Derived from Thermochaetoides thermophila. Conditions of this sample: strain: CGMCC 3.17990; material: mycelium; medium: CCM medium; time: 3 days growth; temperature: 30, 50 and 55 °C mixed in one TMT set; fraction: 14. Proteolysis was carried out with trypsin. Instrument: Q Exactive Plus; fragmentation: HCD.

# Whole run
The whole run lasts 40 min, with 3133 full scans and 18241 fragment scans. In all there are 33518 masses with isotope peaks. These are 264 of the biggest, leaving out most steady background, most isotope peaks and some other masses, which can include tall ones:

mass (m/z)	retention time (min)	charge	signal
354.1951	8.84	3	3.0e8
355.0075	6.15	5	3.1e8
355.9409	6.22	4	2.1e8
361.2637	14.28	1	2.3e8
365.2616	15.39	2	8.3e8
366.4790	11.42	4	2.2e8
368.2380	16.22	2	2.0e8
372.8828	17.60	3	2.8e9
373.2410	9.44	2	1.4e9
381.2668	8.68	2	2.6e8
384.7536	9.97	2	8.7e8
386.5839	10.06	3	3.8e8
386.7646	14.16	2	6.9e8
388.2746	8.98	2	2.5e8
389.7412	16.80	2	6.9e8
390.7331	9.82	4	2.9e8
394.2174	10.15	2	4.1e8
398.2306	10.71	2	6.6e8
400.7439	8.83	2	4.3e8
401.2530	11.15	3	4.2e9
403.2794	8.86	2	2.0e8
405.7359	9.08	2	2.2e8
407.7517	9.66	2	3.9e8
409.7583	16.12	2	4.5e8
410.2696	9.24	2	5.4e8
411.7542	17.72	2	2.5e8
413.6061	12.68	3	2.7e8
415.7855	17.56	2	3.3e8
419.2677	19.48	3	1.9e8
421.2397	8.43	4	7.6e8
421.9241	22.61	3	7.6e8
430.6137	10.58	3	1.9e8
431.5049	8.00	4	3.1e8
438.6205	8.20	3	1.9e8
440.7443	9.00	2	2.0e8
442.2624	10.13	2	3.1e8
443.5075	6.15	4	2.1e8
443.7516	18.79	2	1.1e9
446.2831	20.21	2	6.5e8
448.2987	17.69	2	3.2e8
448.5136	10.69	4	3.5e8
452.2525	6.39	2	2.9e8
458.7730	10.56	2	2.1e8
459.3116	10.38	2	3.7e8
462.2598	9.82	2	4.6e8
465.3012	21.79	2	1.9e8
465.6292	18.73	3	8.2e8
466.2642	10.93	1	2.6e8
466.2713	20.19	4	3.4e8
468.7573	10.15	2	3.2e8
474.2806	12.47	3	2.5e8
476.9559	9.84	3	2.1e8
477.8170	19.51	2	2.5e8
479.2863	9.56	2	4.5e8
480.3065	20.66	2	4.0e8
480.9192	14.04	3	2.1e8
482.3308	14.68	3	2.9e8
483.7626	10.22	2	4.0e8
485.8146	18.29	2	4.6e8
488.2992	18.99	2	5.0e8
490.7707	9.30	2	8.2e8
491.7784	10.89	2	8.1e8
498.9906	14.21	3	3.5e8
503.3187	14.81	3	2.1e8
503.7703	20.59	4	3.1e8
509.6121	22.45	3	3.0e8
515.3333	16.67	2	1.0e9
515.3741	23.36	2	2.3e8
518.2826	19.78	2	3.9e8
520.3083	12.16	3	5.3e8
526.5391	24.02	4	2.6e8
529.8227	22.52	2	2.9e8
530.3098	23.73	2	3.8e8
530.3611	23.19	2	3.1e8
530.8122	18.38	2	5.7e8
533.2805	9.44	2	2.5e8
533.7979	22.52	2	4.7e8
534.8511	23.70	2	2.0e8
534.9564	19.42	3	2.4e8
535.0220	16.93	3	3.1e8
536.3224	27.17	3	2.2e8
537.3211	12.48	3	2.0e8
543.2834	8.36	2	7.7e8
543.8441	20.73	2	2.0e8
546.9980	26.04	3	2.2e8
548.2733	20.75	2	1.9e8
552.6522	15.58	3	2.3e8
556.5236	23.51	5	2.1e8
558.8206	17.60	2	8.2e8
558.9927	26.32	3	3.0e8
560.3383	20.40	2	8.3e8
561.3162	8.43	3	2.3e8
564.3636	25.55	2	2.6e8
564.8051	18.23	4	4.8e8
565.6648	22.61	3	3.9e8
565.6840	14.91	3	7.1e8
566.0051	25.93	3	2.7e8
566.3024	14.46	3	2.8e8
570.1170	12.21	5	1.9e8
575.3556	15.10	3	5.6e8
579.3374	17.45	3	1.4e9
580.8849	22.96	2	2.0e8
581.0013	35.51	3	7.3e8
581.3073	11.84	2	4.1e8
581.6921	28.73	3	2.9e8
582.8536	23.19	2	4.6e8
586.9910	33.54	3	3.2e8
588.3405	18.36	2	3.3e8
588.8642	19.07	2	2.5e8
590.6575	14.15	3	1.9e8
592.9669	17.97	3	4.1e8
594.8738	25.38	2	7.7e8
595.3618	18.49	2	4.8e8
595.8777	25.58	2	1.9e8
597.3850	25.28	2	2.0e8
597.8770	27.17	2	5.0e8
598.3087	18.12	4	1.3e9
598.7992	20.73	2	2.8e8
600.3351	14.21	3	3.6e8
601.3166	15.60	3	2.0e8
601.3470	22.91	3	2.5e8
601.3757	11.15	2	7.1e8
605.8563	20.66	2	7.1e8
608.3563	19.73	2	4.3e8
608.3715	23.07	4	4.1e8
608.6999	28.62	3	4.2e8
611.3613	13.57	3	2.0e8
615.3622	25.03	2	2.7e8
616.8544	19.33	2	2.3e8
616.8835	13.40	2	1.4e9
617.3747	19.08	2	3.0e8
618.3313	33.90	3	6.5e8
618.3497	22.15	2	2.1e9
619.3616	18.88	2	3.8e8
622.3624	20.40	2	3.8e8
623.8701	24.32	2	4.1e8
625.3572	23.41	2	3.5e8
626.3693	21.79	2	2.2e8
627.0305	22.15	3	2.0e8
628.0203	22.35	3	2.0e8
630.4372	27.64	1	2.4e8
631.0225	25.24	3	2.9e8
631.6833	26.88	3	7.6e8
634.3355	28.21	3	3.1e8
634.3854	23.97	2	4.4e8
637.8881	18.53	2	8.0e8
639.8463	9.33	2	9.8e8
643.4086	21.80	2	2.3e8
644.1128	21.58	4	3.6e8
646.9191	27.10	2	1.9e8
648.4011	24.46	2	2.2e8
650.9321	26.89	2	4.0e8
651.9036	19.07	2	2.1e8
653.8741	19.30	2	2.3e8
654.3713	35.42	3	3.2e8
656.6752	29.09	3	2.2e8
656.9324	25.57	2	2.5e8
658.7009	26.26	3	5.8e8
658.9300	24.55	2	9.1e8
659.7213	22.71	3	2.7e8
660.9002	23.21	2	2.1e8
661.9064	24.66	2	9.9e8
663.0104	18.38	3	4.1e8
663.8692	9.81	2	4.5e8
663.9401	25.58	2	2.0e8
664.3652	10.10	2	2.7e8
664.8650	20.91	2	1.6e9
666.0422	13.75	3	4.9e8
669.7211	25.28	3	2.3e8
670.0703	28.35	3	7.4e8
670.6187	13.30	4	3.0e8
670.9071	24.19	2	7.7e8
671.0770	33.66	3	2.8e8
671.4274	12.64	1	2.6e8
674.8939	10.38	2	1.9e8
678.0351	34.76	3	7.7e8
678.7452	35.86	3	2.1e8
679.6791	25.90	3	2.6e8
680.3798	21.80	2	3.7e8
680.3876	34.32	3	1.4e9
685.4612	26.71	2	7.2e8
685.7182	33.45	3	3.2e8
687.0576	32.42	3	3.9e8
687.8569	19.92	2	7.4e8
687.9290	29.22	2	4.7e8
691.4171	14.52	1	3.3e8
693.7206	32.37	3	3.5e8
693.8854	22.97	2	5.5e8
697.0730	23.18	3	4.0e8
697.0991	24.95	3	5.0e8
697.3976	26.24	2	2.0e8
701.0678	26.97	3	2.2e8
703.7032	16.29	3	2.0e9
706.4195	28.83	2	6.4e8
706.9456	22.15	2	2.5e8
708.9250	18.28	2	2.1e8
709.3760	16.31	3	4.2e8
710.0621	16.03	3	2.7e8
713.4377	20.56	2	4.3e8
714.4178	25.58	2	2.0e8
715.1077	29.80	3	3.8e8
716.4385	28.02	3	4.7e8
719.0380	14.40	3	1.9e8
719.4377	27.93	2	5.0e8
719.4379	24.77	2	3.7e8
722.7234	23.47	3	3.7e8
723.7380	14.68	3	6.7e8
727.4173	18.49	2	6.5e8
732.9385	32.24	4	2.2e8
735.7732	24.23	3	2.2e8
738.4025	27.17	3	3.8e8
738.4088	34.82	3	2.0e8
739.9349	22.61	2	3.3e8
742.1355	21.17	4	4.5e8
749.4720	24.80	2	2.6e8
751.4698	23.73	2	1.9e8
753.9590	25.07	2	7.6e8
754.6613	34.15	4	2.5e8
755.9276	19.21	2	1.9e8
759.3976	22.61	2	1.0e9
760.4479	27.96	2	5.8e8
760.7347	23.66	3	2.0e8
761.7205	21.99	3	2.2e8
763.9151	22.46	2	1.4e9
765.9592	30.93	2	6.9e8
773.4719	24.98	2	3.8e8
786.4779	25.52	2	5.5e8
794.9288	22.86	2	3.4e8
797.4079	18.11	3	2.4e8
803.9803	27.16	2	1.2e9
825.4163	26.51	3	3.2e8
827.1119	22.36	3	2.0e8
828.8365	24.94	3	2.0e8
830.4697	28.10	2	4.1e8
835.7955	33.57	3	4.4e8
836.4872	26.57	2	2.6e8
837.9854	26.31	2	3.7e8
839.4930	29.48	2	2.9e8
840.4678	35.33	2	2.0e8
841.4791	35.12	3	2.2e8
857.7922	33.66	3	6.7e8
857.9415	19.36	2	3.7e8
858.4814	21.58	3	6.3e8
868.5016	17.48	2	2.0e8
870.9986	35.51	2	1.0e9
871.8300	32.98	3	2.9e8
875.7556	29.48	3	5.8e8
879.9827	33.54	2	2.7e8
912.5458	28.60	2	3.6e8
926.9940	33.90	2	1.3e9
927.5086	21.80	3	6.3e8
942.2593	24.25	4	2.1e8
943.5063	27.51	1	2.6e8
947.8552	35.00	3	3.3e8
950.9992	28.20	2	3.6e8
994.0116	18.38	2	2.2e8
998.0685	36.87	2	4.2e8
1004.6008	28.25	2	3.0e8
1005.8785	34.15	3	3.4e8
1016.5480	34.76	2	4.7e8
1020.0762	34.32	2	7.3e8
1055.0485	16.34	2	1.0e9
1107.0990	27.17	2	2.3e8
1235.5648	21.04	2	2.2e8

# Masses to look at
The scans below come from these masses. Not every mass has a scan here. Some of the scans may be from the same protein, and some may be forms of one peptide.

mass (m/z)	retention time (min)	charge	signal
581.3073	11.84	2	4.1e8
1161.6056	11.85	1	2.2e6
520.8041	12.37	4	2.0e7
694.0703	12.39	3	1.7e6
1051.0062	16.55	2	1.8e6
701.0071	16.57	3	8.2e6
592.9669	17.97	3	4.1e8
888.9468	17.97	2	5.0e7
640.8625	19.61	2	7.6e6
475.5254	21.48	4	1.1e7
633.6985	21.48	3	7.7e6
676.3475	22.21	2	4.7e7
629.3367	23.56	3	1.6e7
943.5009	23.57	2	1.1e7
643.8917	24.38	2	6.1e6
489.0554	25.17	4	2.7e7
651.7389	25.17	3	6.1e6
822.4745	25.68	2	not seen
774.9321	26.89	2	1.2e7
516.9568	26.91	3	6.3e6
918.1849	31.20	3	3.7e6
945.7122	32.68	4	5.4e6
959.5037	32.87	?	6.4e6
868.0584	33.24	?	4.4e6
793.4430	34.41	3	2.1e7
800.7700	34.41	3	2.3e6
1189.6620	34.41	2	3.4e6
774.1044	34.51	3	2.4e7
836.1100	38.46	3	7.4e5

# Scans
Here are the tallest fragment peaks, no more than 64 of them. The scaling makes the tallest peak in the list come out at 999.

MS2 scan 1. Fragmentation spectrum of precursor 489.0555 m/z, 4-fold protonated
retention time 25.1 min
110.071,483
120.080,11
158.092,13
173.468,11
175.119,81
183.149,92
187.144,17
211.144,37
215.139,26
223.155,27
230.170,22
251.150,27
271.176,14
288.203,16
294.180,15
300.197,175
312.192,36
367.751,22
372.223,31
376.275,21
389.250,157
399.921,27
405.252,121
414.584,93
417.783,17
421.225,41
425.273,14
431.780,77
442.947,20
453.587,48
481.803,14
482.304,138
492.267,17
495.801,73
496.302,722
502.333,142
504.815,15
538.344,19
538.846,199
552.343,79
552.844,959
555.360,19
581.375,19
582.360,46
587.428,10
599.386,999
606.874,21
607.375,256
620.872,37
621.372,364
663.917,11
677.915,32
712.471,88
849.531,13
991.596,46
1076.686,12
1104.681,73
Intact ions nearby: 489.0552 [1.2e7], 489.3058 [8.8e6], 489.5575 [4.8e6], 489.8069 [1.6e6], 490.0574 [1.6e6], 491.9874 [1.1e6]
Assignment: (+229.16)-K(+229.16)FQELHLPITLR - 99%
From: Uncharacterized protein (CTHT_0038060, G0S898, Chaetomium thermophilum)
Peak identities:
175.12,y(1)
288.20,y(2)
389.25,y(3)
502.33,y(4)
599.39,y(5)
300.20,y(5) 2+
712.47,y(6)
849.53,y(7)
425.27,y(7) 2+
587.43,b(1)
367.75,b(2) 2+
431.78,b(3) 2+
991.60,b(4)
496.30,b(4) 2+
1104.68,b(5)
552.84,b(5) 2+
621.37,b(6) 2+
414.58,b(6) 3+
677.92,b(7) 2+
158.09,y(1)-NH3
271.18,y(2)-NH3
372.22,y(3)-NH3
581.38,y(5)-H2O
582.36,y(5)-NH3
1076.69,a(5)
183.15,int LP-CO
187.14,int IT-CO
211.14,int LP
215.14,int IT
223.16,int LH-CO
251.15,int LH
294.18,int PIT-H2O
312.19,int PIT
110.07,imm. H
120.08,imm. F
230.17,intact tag

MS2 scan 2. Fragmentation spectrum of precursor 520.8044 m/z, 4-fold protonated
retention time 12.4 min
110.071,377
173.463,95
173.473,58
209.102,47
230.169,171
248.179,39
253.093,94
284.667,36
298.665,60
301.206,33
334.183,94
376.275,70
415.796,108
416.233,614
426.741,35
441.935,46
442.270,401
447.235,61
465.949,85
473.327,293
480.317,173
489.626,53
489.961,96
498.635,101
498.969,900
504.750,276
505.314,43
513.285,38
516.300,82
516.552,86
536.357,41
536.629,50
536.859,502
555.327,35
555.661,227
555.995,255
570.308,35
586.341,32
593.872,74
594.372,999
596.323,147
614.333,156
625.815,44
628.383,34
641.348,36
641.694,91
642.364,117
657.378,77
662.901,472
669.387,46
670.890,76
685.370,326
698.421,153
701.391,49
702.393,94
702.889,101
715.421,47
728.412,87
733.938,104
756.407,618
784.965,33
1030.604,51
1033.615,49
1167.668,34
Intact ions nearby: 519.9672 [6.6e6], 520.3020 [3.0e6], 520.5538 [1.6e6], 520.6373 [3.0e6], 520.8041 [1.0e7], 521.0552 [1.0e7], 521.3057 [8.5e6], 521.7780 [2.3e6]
Assignment: (+229.16)-ADPTAAHDIEK(+229.16)PK(+229.16) - 99%
From: Nucleoporin NUP159 (NUP159, G0SBS8, Chaetomium thermophilum)
Peak identities:
376.28,y(1)
473.33,y(2)
415.80,y(3) 2+
480.32,y(4) 2+
536.86,y(5) 2+
594.37,y(6) 2+
662.90,y(7) 2+
442.27,y(7) 3+
698.42,y(8) 2+
465.95,y(8) 3+
733.94,y(9) 2+
489.63,y(9) 3+
555.66,y(11) 3+
301.21,b(1)
416.23,b(2)
513.29,b(3)
614.33,b(4)
685.37,b(5)
756.41,b(6)
447.24,b(7) 2+
504.75,b(8) 2+
625.82,b(10) 2+
536.63,b(11) 3+
596.32,b(4)-H2O
586.34,a(4)
657.38,a(5)
728.41,a(6)
516.30,prec-H2O 4+
516.55,prec-NH3 4+
209.10,int AH
253.09,int HD
715.42,int DIEK(+229.16)
110.07,imm. H
230.17,intact tag
556.00,y(11) 3+ isotope

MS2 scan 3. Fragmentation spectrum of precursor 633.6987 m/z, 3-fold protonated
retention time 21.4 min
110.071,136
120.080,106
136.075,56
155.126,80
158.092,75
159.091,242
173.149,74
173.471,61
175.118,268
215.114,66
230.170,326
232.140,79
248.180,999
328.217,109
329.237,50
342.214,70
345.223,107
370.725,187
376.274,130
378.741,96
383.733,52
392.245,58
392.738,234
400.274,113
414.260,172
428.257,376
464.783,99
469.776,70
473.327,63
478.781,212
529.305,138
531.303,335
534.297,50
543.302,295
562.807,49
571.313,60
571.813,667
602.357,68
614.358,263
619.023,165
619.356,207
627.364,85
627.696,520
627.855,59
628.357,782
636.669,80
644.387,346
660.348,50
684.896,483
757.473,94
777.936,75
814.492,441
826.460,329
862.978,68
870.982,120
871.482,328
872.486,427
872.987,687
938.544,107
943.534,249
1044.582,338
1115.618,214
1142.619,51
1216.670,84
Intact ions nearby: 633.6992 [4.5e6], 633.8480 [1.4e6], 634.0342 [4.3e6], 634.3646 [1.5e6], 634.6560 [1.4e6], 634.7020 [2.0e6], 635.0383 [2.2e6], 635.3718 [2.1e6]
Assignment: TK(+229.16)SHTATEGLLWLGR - 90%
From: Putative glycolipid transporter protein (CTHT_0030870, G0S465, Chaetomium thermophilum)
Peak identities:
175.12,y(1)
232.14,y(2)
345.22,y(3)
531.30,y(4)
644.39,y(5)
757.47,y(6)
814.49,y(7)
943.53,y(8)
1044.58,y(9)
1115.62,y(10)
1216.67,y(11)
543.30,b(8) 2+
1142.62,b(9)
571.81,b(9) 2+
628.36,b(10) 2+
684.90,b(11) 2+
777.94,b(12) 2+
862.98,b(14) 2+
158.09,y(1)-NH3
215.11,y(2)-NH3
627.36,y(5)-NH3
370.73,y(6)-NH3 2+
534.30,b(8)-H2O 2+
562.81,b(9)-H2O 2+
627.70,prec-H2O 3+
110.07,imm. H
159.09,imm. W
230.17,intact tag

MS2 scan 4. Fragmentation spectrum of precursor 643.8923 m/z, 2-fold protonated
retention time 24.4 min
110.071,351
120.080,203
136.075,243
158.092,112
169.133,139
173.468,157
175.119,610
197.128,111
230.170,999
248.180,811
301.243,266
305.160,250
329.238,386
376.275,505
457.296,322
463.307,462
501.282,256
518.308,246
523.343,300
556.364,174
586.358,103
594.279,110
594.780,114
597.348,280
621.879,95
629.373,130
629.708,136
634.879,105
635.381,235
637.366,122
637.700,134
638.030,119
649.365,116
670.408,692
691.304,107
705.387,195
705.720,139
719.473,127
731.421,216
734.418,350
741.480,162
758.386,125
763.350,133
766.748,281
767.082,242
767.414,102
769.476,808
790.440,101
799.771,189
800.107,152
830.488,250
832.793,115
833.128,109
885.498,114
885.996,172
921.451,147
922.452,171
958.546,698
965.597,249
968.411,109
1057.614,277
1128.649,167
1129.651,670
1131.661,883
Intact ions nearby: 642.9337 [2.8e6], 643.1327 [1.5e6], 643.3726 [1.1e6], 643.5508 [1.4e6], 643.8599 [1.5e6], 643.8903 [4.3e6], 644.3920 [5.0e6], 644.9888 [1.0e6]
Assignment: (+229.16)-VQVNVPVFR - 99%
From: Glutamate--cysteine ligase (CTHT_0052390, G0SDN3, Chaetomium thermophilum)
Peak identities:
175.12,y(1)
518.31,y(4)
731.42,y(6)
830.49,y(7)
958.55,y(8)
329.24,b(1)
457.30,b(2)
556.36,b(3)
670.41,b(4)
769.48,b(5)
965.60,b(7)
158.09,y(1)-NH3
305.16,y(2)-NH3
501.28,y(4)-NH3
301.24,a(1)
741.48,a(5)
635.38,prec-NH3 2+
120.08,imm. F
230.17,intact tag

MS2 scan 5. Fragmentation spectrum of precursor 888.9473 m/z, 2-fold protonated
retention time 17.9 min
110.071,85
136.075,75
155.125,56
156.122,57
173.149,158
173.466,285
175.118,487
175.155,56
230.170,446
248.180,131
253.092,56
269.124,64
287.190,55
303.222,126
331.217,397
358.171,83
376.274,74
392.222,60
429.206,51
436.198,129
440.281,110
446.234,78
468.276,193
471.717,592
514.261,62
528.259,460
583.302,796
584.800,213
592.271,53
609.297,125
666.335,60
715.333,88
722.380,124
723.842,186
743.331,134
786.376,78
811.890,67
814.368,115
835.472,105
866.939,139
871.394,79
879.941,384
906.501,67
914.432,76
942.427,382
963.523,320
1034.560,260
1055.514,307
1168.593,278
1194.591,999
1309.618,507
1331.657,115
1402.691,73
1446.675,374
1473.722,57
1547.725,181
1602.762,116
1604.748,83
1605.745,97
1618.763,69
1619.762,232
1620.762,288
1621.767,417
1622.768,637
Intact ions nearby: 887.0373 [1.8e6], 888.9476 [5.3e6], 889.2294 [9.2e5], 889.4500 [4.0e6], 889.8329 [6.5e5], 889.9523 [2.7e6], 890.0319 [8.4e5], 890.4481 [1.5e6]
Assignment: (+229.16)-THDC(+57.02)AGAILYAAER - 99%
From: Isovaleryl-CoA dehydrogenase-like protein (CTHT_0013310, G0S1E5, Chaetomium thermophilum)
Peak identities:
175.12,y(1)
446.23,y(4)
609.30,y(5)
722.38,y(6)
835.47,y(7)
906.50,y(8)
963.52,y(9)
1034.56,y(10)
1194.59,y(11)
1309.62,y(12)
1446.68,y(13)
723.84,y(13) 2+
331.22,b(1)
468.28,b(2)
583.30,b(3)
743.33,b(4)
814.37,b(5)
871.39,b(6)
942.43,b(7)
471.72,b(7) 2+
1055.51,b(8)
528.26,b(8) 2+
1168.59,b(9)
584.80,b(9) 2+
1331.66,b(10)
666.34,b(10) 2+
1402.69,b(11)
1473.72,b(12)
1602.76,b(13)
358.17,y(3)-NH3
429.21,y(4)-NH3
592.27,y(5)-NH3
715.33,y(13)-NH3 2+
303.22,a(1)
440.28,a(2)
786.38,a(5)
914.43,a(7)
879.94,prec-H2O 2+
253.09,int HD
110.07,imm. H
136.08,imm. Y
230.17,intact tag

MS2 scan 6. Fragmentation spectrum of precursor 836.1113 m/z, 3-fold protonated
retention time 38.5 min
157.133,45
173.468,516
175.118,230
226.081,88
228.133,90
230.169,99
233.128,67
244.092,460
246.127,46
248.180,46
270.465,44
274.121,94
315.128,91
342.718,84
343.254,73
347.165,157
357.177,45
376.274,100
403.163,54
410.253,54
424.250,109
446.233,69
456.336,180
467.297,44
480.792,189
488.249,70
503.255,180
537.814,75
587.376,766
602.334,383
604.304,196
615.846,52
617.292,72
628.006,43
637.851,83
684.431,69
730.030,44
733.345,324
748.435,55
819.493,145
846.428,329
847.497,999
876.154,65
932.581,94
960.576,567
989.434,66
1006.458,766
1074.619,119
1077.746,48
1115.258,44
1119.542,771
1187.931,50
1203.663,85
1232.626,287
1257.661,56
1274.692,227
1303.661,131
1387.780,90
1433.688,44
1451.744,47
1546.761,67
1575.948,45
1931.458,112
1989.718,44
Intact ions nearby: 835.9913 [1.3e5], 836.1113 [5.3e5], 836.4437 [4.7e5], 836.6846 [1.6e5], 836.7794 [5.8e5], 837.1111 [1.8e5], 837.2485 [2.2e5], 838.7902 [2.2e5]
Assignment: (+229.16)-ILMPYINEAIIC(+57.02)LETGVGDR - 99%
From: 3-hydroxybutyryl-CoA dehydrogenase-like protein (CTHT_0029120, G0S824, Chaetomium thermophilum)
Peak identities:
175.12,y(1)
347.17,y(3)
446.23,y(4)
503.26,y(5)
604.30,y(6)
733.35,y(7)
846.43,y(8)
1006.46,y(9)
1119.54,y(10)
1232.63,y(11)
1303.66,y(12)
343.25,b(1)
456.34,b(2)
587.38,b(3)
684.43,b(4)
847.50,b(5)
960.58,b(6)
1074.62,b(7)
1203.66,b(8)
1274.69,b(9)
1387.78,b(10)
989.43,y(9)-NH3
1257.66,b(9)-NH3
819.49,a(5)
932.58,a(6)
226.08,int NE-H2O
228.13,int IN
244.09,int NE
246.13,int IC(+57.02)-CO
274.12,int IC(+57.02)
315.13,int NEA
357.18,int INE
403.16,int C(+57.02)LE
488.25,int PYIN
617.29,int PYINE
230.17,intact tag

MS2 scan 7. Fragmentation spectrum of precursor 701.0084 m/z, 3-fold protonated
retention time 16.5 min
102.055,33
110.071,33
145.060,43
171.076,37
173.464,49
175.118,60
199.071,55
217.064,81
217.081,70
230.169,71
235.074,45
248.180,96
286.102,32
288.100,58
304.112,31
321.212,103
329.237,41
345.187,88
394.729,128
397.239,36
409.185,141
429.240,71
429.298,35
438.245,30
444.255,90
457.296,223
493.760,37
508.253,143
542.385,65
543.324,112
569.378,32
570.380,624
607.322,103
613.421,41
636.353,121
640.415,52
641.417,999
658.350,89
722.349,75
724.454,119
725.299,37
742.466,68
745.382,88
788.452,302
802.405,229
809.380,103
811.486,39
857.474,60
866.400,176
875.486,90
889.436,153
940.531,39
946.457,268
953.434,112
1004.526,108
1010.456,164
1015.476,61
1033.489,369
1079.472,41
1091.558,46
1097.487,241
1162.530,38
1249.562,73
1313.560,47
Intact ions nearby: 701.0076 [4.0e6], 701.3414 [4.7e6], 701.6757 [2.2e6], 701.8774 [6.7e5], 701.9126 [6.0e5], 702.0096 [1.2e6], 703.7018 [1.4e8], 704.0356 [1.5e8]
Assignment: (+229.16)-VGALAM(+15.99)SESGSGSDVVSM(+15.99)R - 99%
From: Isovaleryl-CoA dehydrogenase-like protein (CTHT_0013310, G0S1E5, Chaetomium thermophilum)
Peak identities:
175.12,y(1)
409.19,y(3)
508.25,y(4)
607.32,y(5)
722.35,y(6)
809.38,y(7)
866.40,y(8)
953.43,y(9)
1010.46,y(10)
1097.49,y(11)
1313.56,y(13)
329.24,b(1)
457.30,b(3)
570.38,b(4)
641.42,b(5)
788.45,b(6)
875.49,b(7)
1004.53,b(8)
1091.56,b(9)
345.19,y(3)-CH4SO
444.26,y(4)-CH4SO
543.32,y(5)-CH4SO
658.35,y(6)-CH4SO
745.38,y(7)-CH4SO
802.41,y(8)-CH4SO
889.44,y(9)-CH4SO
946.46,y(10)-CH4SO
1033.49,y(11)-CH4SO
1079.47,y(11)-H2O
1162.53,y(12)-CH4SO
1249.56,y(13)-CH4SO
724.45,b(6)-CH4SO
811.49,b(7)-CH4SO
857.47,b(7)-H2O
940.53,b(8)-CH4SO
429.30,a(3)
542.39,a(4)
613.42,a(5)
145.06,int SG
199.07,int SE-H2O
217.06,int M(+15.99)S-H2O
217.08,int SE
235.07,int M(+15.99)S
286.10,int SES-H2O
304.11,int SES
102.06,imm. E
230.17,intact tag

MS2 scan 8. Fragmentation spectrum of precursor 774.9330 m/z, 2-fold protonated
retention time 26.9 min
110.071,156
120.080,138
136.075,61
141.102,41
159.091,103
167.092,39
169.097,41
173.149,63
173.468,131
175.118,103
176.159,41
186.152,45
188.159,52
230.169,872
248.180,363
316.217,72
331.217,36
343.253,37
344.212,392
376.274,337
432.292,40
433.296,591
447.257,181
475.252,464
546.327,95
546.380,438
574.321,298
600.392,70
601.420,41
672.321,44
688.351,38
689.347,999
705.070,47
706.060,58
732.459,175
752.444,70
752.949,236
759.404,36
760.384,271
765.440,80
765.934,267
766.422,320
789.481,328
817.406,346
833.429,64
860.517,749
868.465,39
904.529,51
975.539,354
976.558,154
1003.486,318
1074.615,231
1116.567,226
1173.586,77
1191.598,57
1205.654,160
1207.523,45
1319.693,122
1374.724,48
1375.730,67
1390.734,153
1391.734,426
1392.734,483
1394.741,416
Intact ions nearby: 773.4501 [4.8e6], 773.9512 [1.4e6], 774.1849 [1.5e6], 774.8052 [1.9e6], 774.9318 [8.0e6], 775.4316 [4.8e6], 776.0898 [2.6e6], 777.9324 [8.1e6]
Assignment: (+229.16)-NMVDAGWLGK(+229.16) - 99%
From: 3-hydroxybutyryl-CoA dehydrogenase-like protein (CTHT_0029120, G0S824, Chaetomium thermophilum)
Peak identities:
376.27,y(1)
433.30,y(2)
546.38,y(3)
732.46,y(4)
789.48,y(5)
860.52,y(6)
975.54,y(7)
1074.62,y(8)
1205.65,y(9)
344.21,b(1)
475.25,b(2)
574.32,b(3)
689.35,b(4)
760.38,b(5)
817.41,b(6)
1003.49,b(7)
1116.57,b(8)
1173.59,b(9)
672.32,b(4)-NH3
316.22,a(1)
447.26,a(2)
546.33,a(3)
765.93,prec-H2O 2+
766.42,prec-NH3 2+
159.09,imm. W
230.17,intact tag

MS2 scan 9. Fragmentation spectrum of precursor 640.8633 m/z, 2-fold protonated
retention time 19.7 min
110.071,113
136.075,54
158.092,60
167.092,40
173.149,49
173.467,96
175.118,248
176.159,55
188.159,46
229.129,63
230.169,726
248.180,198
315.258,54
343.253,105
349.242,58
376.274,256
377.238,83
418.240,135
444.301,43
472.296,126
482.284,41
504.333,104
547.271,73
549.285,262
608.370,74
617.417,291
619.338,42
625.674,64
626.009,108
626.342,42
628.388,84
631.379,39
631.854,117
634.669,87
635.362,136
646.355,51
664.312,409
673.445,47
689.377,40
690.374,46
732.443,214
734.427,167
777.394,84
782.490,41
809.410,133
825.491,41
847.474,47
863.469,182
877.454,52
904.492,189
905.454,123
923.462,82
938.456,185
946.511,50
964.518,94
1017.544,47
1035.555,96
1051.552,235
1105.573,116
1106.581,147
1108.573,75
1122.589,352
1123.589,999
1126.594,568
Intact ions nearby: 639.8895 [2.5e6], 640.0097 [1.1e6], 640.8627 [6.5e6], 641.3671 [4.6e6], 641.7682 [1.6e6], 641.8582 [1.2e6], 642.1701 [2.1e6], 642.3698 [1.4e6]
Assignment: (+229.16)-FGDDLQK(+229.16) - 99%
From: Putative glycolipid transporter protein (CTHT_0030870, G0S465, Chaetomium thermophilum)
Peak identities:
376.27,y(1)
504.33,y(2)
617.42,y(3)
732.44,y(4)
847.47,y(5)
904.49,y(6)
377.24,b(1)
549.29,b(3)
664.31,b(4)
777.39,b(5)
905.45,b(6)
349.24,a(1)
877.45,a(6)
631.85,prec-H2O 2+
230.17,intact tag

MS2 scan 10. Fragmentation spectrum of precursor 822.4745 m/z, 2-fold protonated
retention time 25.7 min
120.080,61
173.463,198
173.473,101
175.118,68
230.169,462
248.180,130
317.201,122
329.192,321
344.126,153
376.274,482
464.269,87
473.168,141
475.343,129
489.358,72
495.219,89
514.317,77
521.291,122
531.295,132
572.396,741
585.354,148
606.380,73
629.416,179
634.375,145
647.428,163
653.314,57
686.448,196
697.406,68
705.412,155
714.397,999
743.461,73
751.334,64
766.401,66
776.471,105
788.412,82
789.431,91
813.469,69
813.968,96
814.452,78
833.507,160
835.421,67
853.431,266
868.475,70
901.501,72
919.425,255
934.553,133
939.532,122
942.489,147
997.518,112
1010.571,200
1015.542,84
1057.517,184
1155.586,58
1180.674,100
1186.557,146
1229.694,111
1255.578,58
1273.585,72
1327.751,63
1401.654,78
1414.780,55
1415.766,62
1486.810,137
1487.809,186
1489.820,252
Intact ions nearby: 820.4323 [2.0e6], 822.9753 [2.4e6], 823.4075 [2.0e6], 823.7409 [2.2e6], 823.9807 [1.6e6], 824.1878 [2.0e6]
Assignment: (+229.16)-SFGIAYEGTLK(+229.16) - 99%
From: Putative glycolipid transporter protein (CTHT_0030870, G0S465, Chaetomium thermophilum)
Peak identities:
376.27,y(1)
489.36,y(2)
647.43,y(4)
776.47,y(5)
939.53,y(6)
1010.57,y(7)
1180.67,y(9)
1327.75,y(10)
317.20,b(1)
464.27,b(2)
521.29,b(3)
634.38,b(4)
705.41,b(5)
868.48,b(6)
997.52,b(7)
1155.59,b(9)
572.40,y(3)-H2O
629.42,y(4)-H2O
606.38,a(4)
813.47,prec-H2O 2+
120.08,imm. F
230.17,intact tag
813.97,prec-H2O 2+ isotope

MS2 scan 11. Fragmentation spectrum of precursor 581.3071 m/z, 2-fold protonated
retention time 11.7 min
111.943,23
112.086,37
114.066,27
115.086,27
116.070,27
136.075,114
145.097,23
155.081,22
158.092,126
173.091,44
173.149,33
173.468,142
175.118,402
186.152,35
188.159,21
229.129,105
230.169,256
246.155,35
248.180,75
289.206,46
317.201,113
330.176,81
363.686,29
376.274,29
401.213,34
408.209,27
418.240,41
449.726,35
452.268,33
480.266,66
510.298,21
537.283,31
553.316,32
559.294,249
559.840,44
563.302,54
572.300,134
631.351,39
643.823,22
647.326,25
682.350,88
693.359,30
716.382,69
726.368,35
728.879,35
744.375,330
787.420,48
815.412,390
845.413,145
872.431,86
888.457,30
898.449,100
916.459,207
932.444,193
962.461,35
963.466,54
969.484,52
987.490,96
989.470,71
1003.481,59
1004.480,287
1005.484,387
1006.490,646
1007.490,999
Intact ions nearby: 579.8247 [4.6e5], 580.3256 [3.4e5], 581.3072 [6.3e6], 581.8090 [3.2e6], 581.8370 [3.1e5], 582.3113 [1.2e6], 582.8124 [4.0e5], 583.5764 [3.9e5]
Assignment: (+229.16)-SYTYATAR - 99%
From: Isovaleryl-CoA dehydrogenase-like protein (CTHT_0013310, G0S1E5, Chaetomium thermophilum)
Peak identities:
175.12,y(1)
246.16,y(2)
418.24,y(4)
682.35,y(6)
845.41,y(7)
317.20,b(1)
480.27,b(2)
744.38,b(4)
815.41,b(5)
916.46,b(6)
987.49,b(7)
158.09,y(1)-NH3
229.13,y(2)-NH3
330.18,y(3)-NH3
401.21,y(4)-NH3
563.30,b(3)-H2O
726.37,b(4)-H2O
898.45,b(6)-H2O
969.48,b(7)-H2O
289.21,a(1)
452.27,a(2)
553.32,a(3)
716.38,a(4)
787.42,a(5)
572.30,prec-H2O 2+
112.09,imm. R-NH3
136.08,imm. Y
230.17,intact tag

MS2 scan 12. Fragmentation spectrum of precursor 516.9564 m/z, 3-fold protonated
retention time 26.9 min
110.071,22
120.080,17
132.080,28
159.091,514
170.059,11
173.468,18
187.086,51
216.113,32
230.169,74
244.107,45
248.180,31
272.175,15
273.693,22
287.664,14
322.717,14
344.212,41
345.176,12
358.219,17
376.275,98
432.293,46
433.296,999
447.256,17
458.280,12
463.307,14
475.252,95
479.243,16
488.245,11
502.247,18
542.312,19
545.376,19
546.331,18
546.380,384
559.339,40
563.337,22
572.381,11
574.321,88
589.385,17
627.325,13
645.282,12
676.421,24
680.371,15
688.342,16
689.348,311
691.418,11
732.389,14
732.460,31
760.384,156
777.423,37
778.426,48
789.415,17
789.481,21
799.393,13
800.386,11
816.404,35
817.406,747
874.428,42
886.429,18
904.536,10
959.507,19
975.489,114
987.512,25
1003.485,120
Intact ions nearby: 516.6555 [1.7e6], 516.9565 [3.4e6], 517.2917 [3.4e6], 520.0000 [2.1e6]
Same neutral mass as scan 8, at another charge and at about the same time. Recurring here: scan 8's b(5), b(6), b(7), y(1), y(2), y(3), y(4) and y(5).
Assignment: (+229.16)-NMVDAGWLGK(+229.16) - 99%
From: 3-hydroxybutyryl-CoA dehydrogenase-like protein (CTHT_0029120, G0S824, Chaetomium thermophilum)
Peak identities:
376.28,y(1)
433.30,y(2)
546.38,y(3)
273.69,y(3) 2+
732.46,y(4)
789.48,y(5)
344.21,b(1)
475.25,b(2)
574.32,b(3)
689.35,b(4)
760.38,b(5)
817.41,b(6)
1003.49,b(7)
358.22,y(4)-NH3 2+
799.39,b(6)-H2O
800.39,b(6)-NH3
447.26,a(2)
546.33,a(3)
732.39,a(5)
789.42,a(6)
975.49,a(7)
216.11,int GW-CO
244.11,int GW
159.09,imm. W
230.17,intact tag

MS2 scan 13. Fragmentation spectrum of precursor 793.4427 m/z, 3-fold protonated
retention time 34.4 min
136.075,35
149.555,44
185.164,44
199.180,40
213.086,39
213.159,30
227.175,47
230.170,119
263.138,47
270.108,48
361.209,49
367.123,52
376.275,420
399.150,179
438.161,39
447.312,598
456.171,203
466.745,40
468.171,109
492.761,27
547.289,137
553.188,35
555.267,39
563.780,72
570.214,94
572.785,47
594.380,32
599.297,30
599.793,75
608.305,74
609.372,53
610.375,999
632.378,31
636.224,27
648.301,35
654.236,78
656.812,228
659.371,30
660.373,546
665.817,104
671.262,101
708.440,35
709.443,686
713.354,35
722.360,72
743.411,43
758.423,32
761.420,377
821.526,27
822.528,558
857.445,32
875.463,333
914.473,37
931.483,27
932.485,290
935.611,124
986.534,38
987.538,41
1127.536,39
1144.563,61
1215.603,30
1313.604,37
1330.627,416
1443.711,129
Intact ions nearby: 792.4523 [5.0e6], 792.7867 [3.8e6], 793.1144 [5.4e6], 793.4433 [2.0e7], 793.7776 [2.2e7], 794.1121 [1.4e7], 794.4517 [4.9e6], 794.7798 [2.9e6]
Assignment: (+229.16)-MWITNGPDADLIIVYAK(+229.16) - 99%
From: Isovaleryl-CoA dehydrogenase-like protein (CTHT_0013310, G0S1E5, Chaetomium thermophilum)
Peak identities:
376.28,y(1)
447.31,y(2)
610.38,y(3)
709.44,y(4)
822.53,y(5)
935.61,y(6)
361.21,b(1)
547.29,b(2)
660.37,b(3)
761.42,b(4)
875.46,b(5)
932.49,b(6)
1144.56,b(8)
1215.60,b(9)
1330.63,b(10)
1443.71,b(11)
609.37,y(9)-NH3 2+
743.41,b(4)-H2O
857.45,b(5)-H2O
914.47,b(6)-H2O
1127.54,b(8)-NH3
1313.60,b(10)-NH3
632.38,a(3)
185.16,int IV-CO
199.18,int LI-CO
213.09,int PD
213.16,int IV
227.18,int LI
263.14,int VY
270.11,int GPD
399.15,int PDAD
136.08,imm. Y
230.17,intact tag

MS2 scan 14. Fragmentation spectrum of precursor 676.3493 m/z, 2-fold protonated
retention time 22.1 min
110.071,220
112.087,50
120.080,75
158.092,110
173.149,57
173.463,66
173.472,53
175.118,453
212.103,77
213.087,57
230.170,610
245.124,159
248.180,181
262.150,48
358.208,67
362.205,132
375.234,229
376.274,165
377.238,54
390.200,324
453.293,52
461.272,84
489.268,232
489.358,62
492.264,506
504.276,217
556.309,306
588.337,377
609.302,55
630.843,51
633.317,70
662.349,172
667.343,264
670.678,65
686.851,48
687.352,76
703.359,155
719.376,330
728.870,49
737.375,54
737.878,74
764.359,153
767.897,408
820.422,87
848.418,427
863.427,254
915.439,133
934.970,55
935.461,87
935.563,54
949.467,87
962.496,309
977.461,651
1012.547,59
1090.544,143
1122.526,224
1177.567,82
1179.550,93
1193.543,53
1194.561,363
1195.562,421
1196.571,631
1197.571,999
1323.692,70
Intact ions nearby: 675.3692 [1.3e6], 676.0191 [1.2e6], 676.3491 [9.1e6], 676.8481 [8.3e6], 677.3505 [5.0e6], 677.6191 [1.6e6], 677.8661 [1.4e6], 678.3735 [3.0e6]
Assignment: (+229.16)-C(+57.02)VVMEELSR - 99%
From: Isovaleryl-CoA dehydrogenase-like protein (CTHT_0013310, G0S1E5, Chaetomium thermophilum)
Peak identities:
175.12,y(1)
262.15,y(2)
375.23,y(3)
504.28,y(4)
633.32,y(5)
764.36,y(6)
863.43,y(7)
962.50,y(8)
390.20,b(1)
489.27,b(2)
588.34,b(3)
719.38,b(4)
848.42,b(5)
977.46,b(6)
1090.54,b(7)
1177.57,b(8)
158.09,y(1)-NH3
245.12,y(2)-NH3
358.21,y(3)-NH3
362.21,a(1)
461.27,a(2)
820.42,a(5)
949.47,a(6)
667.34,prec-H2O 2+
112.09,imm. R-NH3
230.17,intact tag

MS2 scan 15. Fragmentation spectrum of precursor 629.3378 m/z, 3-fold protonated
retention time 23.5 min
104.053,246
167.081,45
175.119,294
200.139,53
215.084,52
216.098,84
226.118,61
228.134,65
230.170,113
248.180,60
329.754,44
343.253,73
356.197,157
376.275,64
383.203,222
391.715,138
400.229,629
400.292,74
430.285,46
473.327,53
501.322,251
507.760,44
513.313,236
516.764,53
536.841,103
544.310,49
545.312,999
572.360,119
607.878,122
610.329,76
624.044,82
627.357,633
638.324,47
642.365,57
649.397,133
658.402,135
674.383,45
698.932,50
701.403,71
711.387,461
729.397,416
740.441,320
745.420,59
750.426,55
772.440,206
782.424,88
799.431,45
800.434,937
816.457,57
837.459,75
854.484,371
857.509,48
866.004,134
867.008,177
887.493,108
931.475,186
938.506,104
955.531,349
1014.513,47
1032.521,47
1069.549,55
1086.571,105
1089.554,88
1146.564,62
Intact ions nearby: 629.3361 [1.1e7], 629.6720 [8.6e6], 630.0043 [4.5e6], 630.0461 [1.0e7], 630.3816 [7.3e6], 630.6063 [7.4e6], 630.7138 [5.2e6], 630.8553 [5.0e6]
Assignment: (+229.16)-LSDPSAMTNLNLPQR - 99%
From: Uncharacterized protein (CTHT_0038060, G0S898, Chaetomium thermophilum)
Peak identities:
175.12,y(1)
400.23,y(3)
513.31,y(4)
627.36,y(5)
740.44,y(6)
854.48,y(7)
955.53,y(8)
1086.57,y(9)
343.25,b(1)
430.29,b(2)
545.31,b(3)
642.37,b(4)
729.40,b(5)
800.43,b(6)
931.48,b(7)
1032.52,b(8)
1146.56,b(9)
383.20,y(3)-NH3
610.33,y(5)-NH3
837.46,y(7)-NH3
938.51,y(8)-NH3
1069.55,y(9)-NH3
711.39,b(5)-H2O
782.42,b(6)-H2O
1014.51,b(8)-H2O
701.40,a(5)
772.44,a(6)
200.14,int NL-CO
216.10,int TN
226.12,int PQ
228.13,int NL
104.05,imm. M
230.17,intact tag
Another precursor seems to contribute: (+229.16)-K(+229.16)VISDAAATVLADR, 3+, precursor 630.05. Ions: y(6) 674.38, y(7) 745.42, y(8) 816.46, y(9) 887.49, y(11) 1089.55

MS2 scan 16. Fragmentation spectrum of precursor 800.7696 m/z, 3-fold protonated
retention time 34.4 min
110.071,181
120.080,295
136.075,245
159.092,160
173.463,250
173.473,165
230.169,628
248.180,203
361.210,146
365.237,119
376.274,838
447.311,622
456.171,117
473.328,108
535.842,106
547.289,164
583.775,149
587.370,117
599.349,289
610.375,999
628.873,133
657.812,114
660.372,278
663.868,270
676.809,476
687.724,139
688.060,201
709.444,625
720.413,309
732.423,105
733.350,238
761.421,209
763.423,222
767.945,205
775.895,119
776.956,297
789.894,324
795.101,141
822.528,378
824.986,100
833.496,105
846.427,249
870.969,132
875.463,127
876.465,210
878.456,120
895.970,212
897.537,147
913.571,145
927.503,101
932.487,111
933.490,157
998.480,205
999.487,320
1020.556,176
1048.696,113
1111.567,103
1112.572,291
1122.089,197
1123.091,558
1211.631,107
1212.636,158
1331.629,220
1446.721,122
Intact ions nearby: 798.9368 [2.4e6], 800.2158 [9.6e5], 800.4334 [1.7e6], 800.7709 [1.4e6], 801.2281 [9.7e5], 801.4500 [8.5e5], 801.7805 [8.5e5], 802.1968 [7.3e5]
Compared with scan 13, the neutral mass is about 21.98 Da heavier. The peaks in common include scan 13's b(4), b(5), b(6), y(1), y(2), y(3), y(4) and y(5).
Assignment: (+229.16)-MWITNGPDADLIIVYAK(+229.16) with a sodium ion in place of a proton (+21.982 Da) (unlocalised) - 90%
From: Isovaleryl-CoA dehydrogenase-like protein (CTHT_0013310, G0S1E5, Chaetomium thermophilum)
Peak identities:
376.27,y(1)
447.31,y(2)
610.38,y(3)
709.44,y(4)
822.53,y(5)
1048.70,y(7)
763.42,y(12) 2+
870.97,y(14) 2+
927.50,y(15) 2+
1020.56,y(16) 2+
361.21,b(1)
547.29,b(2)
660.37,b(3)
761.42,b(4)
875.46,b(5)
932.49,b(6)
795.10,prec-NH3 3+
136.08,imm. Y
159.09,imm. W
230.17,intact tag

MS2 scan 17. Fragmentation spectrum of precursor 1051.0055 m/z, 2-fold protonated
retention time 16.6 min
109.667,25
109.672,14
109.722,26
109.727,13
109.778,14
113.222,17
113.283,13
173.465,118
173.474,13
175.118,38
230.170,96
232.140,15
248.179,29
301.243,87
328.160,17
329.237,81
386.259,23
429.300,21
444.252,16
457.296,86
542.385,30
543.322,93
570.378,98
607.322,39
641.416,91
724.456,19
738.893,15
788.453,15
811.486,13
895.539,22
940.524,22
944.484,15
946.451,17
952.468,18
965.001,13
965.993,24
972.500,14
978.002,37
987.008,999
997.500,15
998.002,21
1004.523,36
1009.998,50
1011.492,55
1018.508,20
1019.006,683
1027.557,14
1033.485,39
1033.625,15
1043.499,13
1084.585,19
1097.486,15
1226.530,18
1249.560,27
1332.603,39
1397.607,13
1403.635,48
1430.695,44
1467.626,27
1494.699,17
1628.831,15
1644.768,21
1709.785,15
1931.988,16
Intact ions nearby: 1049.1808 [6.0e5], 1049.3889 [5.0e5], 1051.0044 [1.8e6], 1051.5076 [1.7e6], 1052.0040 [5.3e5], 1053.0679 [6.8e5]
The same neutral mass as scan 7, in a different charge state and at about the same time. Shared peaks include scan 7's b(3), b(4), b(5), b(6), b(8), y(1), y(5) and y(11).
Assignment: (+229.16)-VGALAM(+15.99)SESGSGSDVVSM(+15.99)R - 99%
From: Isovaleryl-CoA dehydrogenase-like protein (CTHT_0013310, G0S1E5, Chaetomium thermophilum)
Peak identities:
175.12,y(1)
607.32,y(5)
1097.49,y(11)
1226.53,y(12)
329.24,b(1)
386.26,b(2)
457.30,b(3)
570.38,b(4)
641.42,b(5)
788.45,b(6)
1004.52,b(8)
1494.70,b(14)
444.25,y(4)-CH4SO
543.32,y(5)-CH4SO
946.45,y(10)-CH4SO
1033.49,y(11)-CH4SO
1249.56,y(13)-CH4SO
1467.63,y(15)-CH4SO
724.46,b(6)-CH4SO
811.49,b(7)-CH4SO
940.52,b(8)-CH4SO
1027.56,b(9)-CH4SO
1084.59,b(10)-CH4SO
1430.70,b(14)-CH4SO
1628.83,b(16)-CH4SO
301.24,a(1)
429.30,a(3)
542.39,a(4)
1019.01,prec-CH4SO 2+
230.17,intact tag

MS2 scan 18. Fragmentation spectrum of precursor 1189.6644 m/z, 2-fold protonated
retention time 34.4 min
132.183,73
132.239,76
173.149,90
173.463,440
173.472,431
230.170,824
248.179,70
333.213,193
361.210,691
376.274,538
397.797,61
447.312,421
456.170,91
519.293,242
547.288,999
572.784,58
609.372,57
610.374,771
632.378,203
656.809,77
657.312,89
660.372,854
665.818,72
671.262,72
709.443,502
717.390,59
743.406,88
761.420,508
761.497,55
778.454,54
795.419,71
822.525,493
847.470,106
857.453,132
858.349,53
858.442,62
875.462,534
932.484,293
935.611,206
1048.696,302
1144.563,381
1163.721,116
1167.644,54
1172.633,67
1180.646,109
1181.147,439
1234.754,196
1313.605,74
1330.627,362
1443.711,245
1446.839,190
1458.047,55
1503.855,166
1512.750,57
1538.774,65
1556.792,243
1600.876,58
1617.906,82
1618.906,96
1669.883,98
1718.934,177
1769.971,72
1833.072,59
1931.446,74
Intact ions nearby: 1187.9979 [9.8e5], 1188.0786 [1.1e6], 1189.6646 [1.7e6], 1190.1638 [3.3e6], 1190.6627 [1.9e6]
Same neutral mass as scan 13, in a different charge state and at about the same time. The peaks in common include that scan's b(10), b(11), y(1), y(2), y(3), y(4), y(5) and y(6).
Assignment: (+229.16)-MWITNGPDADLIIVYAK(+229.16) - 99%
From: Isovaleryl-CoA dehydrogenase-like protein (CTHT_0013310, G0S1E5, Chaetomium thermophilum)
Peak identities:
376.27,y(1)
447.31,y(2)
610.37,y(3)
709.44,y(4)
822.53,y(5)
935.61,y(6)
1048.70,y(7)
1163.72,y(8)
1234.75,y(9)
1446.84,y(11)
1503.86,y(12)
1617.91,y(13)
1718.93,y(14)
361.21,b(1)
547.29,b(2)
660.37,b(3)
761.42,b(4)
875.46,b(5)
932.48,b(6)
1144.56,b(8)
1330.63,b(10)
1443.71,b(11)
1556.79,b(12)
1669.88,b(13)
609.37,y(9)-NH3 2+
1600.88,y(13)-NH3
743.41,b(4)-H2O
857.45,b(5)-H2O
858.44,b(5)-NH3
1313.61,b(10)-NH3
1538.77,b(12)-H2O
333.21,a(1)
519.29,a(2)
632.38,a(3)
847.47,a(5)
1180.65,prec-H2O 2+
1181.15,prec-NH3 2+
230.17,intact tag
1618.91,y(13) isotope

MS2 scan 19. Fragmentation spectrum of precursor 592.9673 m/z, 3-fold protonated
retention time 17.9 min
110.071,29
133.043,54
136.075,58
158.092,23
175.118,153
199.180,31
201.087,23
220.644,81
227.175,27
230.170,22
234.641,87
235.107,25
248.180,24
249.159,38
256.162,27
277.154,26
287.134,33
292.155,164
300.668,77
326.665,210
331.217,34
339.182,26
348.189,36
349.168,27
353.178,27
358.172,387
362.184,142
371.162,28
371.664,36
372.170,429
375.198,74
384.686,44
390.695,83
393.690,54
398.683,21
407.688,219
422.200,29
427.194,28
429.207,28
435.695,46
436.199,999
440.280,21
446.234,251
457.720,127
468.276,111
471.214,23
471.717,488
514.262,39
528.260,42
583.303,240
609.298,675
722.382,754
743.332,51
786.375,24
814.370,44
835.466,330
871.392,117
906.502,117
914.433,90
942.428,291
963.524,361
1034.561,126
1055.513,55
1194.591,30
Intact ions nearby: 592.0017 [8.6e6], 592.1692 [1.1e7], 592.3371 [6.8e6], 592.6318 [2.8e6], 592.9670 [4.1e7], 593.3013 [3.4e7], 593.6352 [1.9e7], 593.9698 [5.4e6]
Same neutral mass as scan 5, in a different charge state and at about the same time. Shared peaks include that scan's y(4), y(5), y(6), y(7), y(8), y(9), y(10) and y(11).
Assignment: (+229.16)-THDC(+57.02)AGAILYAAER - 99%
From: Isovaleryl-CoA dehydrogenase-like protein (CTHT_0013310, G0S1E5, Chaetomium thermophilum)
Peak identities:
175.12,y(1)
375.20,y(3)
446.23,y(4)
609.30,y(5)
722.38,y(6)
835.47,y(7)
906.50,y(8)
963.52,y(9)
1034.56,y(10)
1194.59,y(11)
331.22,b(1)
468.28,b(2)
234.64,b(2) 2+
583.30,b(3)
292.16,b(3) 2+
743.33,b(4)
372.17,b(4) 2+
814.37,b(5)
407.69,b(5) 2+
871.39,b(6)
436.20,b(6) 2+
942.43,b(7)
471.72,b(7) 2+
1055.51,b(8)
528.26,b(8) 2+
158.09,y(1)-NH3
287.13,y(2)-NH3
358.17,y(3)-NH3
429.21,y(4)-NH3
353.18,y(6)-NH3 2+
398.68,b(5)-H2O 2+
427.19,b(6)-H2O 2+
440.28,a(2)
786.38,a(5)
914.43,a(7)
199.18,int IL-CO
201.09,int AE
227.18,int IL
235.11,int YA
249.16,int LY-CO
277.15,int LY
348.19,int LYA
110.07,imm. H
133.04,imm. C(cam)
136.08,imm. Y
230.17,intact tag

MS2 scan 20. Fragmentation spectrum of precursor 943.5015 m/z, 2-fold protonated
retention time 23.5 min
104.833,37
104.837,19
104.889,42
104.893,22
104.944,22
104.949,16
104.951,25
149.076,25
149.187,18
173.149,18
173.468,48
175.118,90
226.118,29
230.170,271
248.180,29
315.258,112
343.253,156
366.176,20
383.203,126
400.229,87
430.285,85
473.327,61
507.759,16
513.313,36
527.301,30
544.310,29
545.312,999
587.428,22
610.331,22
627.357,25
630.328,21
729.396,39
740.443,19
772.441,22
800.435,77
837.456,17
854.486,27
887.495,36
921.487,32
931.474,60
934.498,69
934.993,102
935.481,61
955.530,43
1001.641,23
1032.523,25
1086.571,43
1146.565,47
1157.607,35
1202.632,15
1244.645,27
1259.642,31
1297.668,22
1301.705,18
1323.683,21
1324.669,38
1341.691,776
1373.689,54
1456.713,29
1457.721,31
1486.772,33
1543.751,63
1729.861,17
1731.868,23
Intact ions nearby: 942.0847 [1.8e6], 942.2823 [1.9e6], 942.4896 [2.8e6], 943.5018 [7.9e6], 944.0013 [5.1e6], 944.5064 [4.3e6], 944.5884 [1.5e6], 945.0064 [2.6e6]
Same neutral mass as scan 15, at another charge and at about the same time. Shared peaks include scan 15's y(1), y(3), y(4), y(5), y(6), y(7), y(8) and y(9).
Assignment: (+229.16)-LSDPSAMTNLNLPQR - 99%
From: Uncharacterized protein (CTHT_0038060, G0S898, Chaetomium thermophilum)
Peak identities:
175.12,y(1)
400.23,y(3)
513.31,y(4)
627.36,y(5)
740.44,y(6)
854.49,y(7)
955.53,y(8)
1086.57,y(9)
1157.61,y(10)
1244.65,y(11)
1341.69,y(12)
1456.71,y(13)
1543.75,y(14)
343.25,b(1)
430.29,b(2)
545.31,b(3)
729.40,b(5)
800.44,b(6)
931.47,b(7)
1032.52,b(8)
1146.57,b(9)
1259.64,b(10)
1373.69,b(11)
1486.77,b(12)
383.20,y(3)-NH3
610.33,y(5)-NH3
837.46,y(7)-NH3
1323.68,y(12)-H2O
1324.67,y(12)-NH3
527.30,b(3)-H2O
315.26,a(1)
772.44,a(6)
934.50,prec-H2O 2+
934.99,prec-NH3 2+
226.12,int PQ
230.17,intact tag
1457.72,y(13) isotope

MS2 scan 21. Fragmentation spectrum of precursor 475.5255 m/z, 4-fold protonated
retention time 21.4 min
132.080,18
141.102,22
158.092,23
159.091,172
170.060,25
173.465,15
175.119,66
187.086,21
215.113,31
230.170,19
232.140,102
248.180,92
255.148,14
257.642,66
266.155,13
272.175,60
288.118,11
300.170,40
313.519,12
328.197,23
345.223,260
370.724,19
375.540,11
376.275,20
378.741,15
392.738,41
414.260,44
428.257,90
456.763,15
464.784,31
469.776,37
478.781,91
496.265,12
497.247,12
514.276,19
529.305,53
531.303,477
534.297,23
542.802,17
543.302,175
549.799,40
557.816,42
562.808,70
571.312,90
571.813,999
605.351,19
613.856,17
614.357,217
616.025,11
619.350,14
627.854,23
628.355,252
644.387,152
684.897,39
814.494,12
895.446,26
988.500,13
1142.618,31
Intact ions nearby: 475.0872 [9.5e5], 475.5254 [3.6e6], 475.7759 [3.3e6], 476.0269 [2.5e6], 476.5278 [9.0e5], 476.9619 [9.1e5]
Same neutral mass as scan 3, at another charge and at about the same time. The peaks in common include that scan's b(10) 2+, b(11) 2+, y(1), y(2), y(3), y(4), y(5) and y(7).
Assignment: TK(+229.16)SHTATEGLLWLGR - 90%
From: Putative glycolipid transporter protein (CTHT_0030870, G0S465, Chaetomium thermophilum)
Peak identities:
175.12,y(1)
232.14,y(2)
345.22,y(3)
531.30,y(4)
266.16,y(4) 2+
644.39,y(5)
814.49,y(7)
478.78,b(7) 2+
543.30,b(8) 2+
1142.62,b(9)
571.81,b(9) 2+
628.36,b(10) 2+
684.90,b(11) 2+
158.09,y(1)-NH3
215.11,y(2)-NH3
328.20,y(3)-NH3
514.28,y(4)-NH3
257.64,y(4)-NH3 2+
370.72,y(6)-NH3 2+
549.80,y(10)-NH3 2+
469.78,b(7)-H2O 2+
534.30,b(8)-H2O 2+
562.81,b(9)-H2O 2+
619.35,b(10)-H2O 2+
272.18,int LW-CO
288.12,int TEG
300.17,int LW
159.09,imm. W
230.17,intact tag

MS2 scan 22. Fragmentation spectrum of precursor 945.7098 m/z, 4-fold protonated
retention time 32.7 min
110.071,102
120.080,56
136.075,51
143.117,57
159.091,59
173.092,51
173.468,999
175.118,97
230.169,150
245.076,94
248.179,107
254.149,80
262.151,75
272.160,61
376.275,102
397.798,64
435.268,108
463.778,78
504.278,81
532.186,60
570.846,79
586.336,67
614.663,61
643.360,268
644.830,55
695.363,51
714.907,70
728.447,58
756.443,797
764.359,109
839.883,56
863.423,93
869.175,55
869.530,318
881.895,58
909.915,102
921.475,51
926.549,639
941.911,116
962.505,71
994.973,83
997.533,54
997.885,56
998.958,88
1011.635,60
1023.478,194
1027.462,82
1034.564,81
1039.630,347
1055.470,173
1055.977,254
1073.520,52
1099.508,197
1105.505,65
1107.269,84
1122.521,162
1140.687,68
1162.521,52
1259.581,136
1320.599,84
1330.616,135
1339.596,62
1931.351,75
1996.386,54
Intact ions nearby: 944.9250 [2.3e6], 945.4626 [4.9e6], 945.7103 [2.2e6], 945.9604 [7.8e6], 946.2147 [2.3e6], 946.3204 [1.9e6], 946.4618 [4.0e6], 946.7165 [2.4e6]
Assignment: (+229.16)-LGDAGLLGITADEDVGGLGM(+15.99)GYQAHC(+57.02)VVMEELSR via the M+1 peak - 99%
From: Isovaleryl-CoA dehydrogenase-like protein (CTHT_0013310, G0S1E5, Chaetomium thermophilum)
Peak identities:
175.12,y(1)
262.15,y(2)
504.28,y(4)
764.36,y(6)
863.42,y(7)
962.51,y(8)
1122.52,y(9)
1259.58,y(10)
1330.62,y(11)
839.88,y(14) 2+
941.91,y(16) 2+
1055.47,y(19) 2+
1162.52,y(21) 2+
586.34,b(4)
643.36,b(5)
756.44,b(6)
869.53,b(7)
926.55,b(8)
1039.63,b(9)
1140.69,b(10)
1105.51,y(9)-NH3
909.92,y(16)-CH4SO 2+
1023.48,y(19)-CH4SO 2+
728.45,a(6)
1011.64,a(9)
173.09,int TA
245.08,int DE
254.15,int GIT-H2O
272.16,int GIT
110.07,imm. H
136.08,imm. Y
230.17,intact tag
1055.98,y(19) 2+ isotope

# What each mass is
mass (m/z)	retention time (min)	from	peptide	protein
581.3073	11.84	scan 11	(+229.16)-SYTYATAR	Isovaleryl-CoA dehydrogenase-like protein (G0S1E5)
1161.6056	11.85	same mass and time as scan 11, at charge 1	(+229.16)-SYTYATAR	Isovaleryl-CoA dehydrogenase-like protein (G0S1E5)
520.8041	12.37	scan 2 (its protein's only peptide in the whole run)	(+229.16)-ADPTAAHDIEK(+229.16)PK(+229.16)	NUP159 (rests on one peptide)
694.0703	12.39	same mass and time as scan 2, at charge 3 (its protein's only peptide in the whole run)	(+229.16)-ADPTAAHDIEK(+229.16)PK(+229.16)	NUP159 (rests on one peptide)
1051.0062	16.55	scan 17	(+229.16)-VGALAM(+15.99)SESGSGSDVVSM(+15.99)R	Isovaleryl-CoA dehydrogenase-like protein (G0S1E5)
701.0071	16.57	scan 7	(+229.16)-VGALAM(+15.99)SESGSGSDVVSM(+15.99)R	Isovaleryl-CoA dehydrogenase-like protein (G0S1E5)
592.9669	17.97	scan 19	(+229.16)-THDC(+57.02)AGAILYAAER	Isovaleryl-CoA dehydrogenase-like protein (G0S1E5)
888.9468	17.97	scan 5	(+229.16)-THDC(+57.02)AGAILYAAER	Isovaleryl-CoA dehydrogenase-like protein (G0S1E5)
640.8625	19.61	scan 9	(+229.16)-FGDDLQK(+229.16)	Putative glycolipid transporter protein (G0S465)
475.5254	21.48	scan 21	TK(+229.16)SHTATEGLLWLGR	Putative glycolipid transporter protein (G0S465)
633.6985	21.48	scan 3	TK(+229.16)SHTATEGLLWLGR	Putative glycolipid transporter protein (G0S465)
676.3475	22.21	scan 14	(+229.16)-C(+57.02)VVMEELSR	Isovaleryl-CoA dehydrogenase-like protein (G0S1E5)
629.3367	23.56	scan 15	(+229.16)-LSDPSAMTNLNLPQR	Uncharacterized protein (G0S898)
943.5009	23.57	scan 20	(+229.16)-LSDPSAMTNLNLPQR	Uncharacterized protein (G0S898)
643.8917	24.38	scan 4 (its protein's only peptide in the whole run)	(+229.16)-VQVNVPVFR	Glutamate--cysteine ligase (G0SDN3) (rests on one peptide)
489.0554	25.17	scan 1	(+229.16)-K(+229.16)FQELHLPITLR	Uncharacterized protein (G0S898)
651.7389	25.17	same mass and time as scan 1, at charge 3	(+229.16)-K(+229.16)FQELHLPITLR	Uncharacterized protein (G0S898)
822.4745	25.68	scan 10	(+229.16)-SFGIAYEGTLK(+229.16)	Putative glycolipid transporter protein (G0S465)
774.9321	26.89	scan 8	(+229.16)-NMVDAGWLGK(+229.16)	3-hydroxybutyryl-CoA dehydrogenase-like protein (G0S824)
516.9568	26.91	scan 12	(+229.16)-NMVDAGWLGK(+229.16)	3-hydroxybutyryl-CoA dehydrogenase-like protein (G0S824)
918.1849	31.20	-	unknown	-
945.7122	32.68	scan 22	(+229.16)-LGDAGLLGITADEDVGGLGM(+15.99)GYQAHC(+57.02)VVMEELSR via the M+1 peak	Isovaleryl-CoA dehydrogenase-like protein (G0S1E5)
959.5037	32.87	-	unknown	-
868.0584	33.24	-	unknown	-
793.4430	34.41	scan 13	(+229.16)-MWITNGPDADLIIVYAK(+229.16)	Isovaleryl-CoA dehydrogenase-like protein (G0S1E5)
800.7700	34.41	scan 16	(+229.16)-MWITNGPDADLIIVYAK(+229.16) with a sodium ion in place of a proton (+21.982 Da) (unlocalised)	Isovaleryl-CoA dehydrogenase-like protein (G0S1E5)
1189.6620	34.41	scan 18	(+229.16)-MWITNGPDADLIIVYAK(+229.16)	Isovaleryl-CoA dehydrogenase-like protein (G0S1E5)
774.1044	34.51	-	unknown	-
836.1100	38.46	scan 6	(+229.16)-ILMPYINEAIIC(+57.02)LETGVGDR	3-hydroxybutyryl-CoA dehydrogenase-like protein (G0S824)

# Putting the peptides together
- Scans 1, 15 and 20: 2 peptides of Uncharacterized protein (CTHT_0038060, G0S898, Chaetomium thermophilum). These scans cover residues 108-134 of its 460 residues.
- Scans 3, 9, 10 and 21: 3 peptides of Putative glycolipid transporter protein (CTHT_0030870, G0S465, Chaetomium thermophilum). These scans cover residues 94-108, 131-141 and 169-175 of its 206 residues.
- Scans 5, 7, 11, 13, 14, 16, 17, 18, 19 and 22: 6 peptides of Isovaleryl-CoA dehydrogenase-like protein (CTHT_0013310, G0S1E5, Chaetomium thermophilum). These scans cover residues 94-127, 169-187, 204-220, 349-356 and 366-379 of its 439 residues.
- Scans 6, 8 and 12: 2 peptides of 3-hydroxybutyryl-CoA dehydrogenase-like protein (CTHT_0029120, G0S824, Chaetomium thermophilum). These scans cover residues 227-246 and 299-308 of its 318 residues.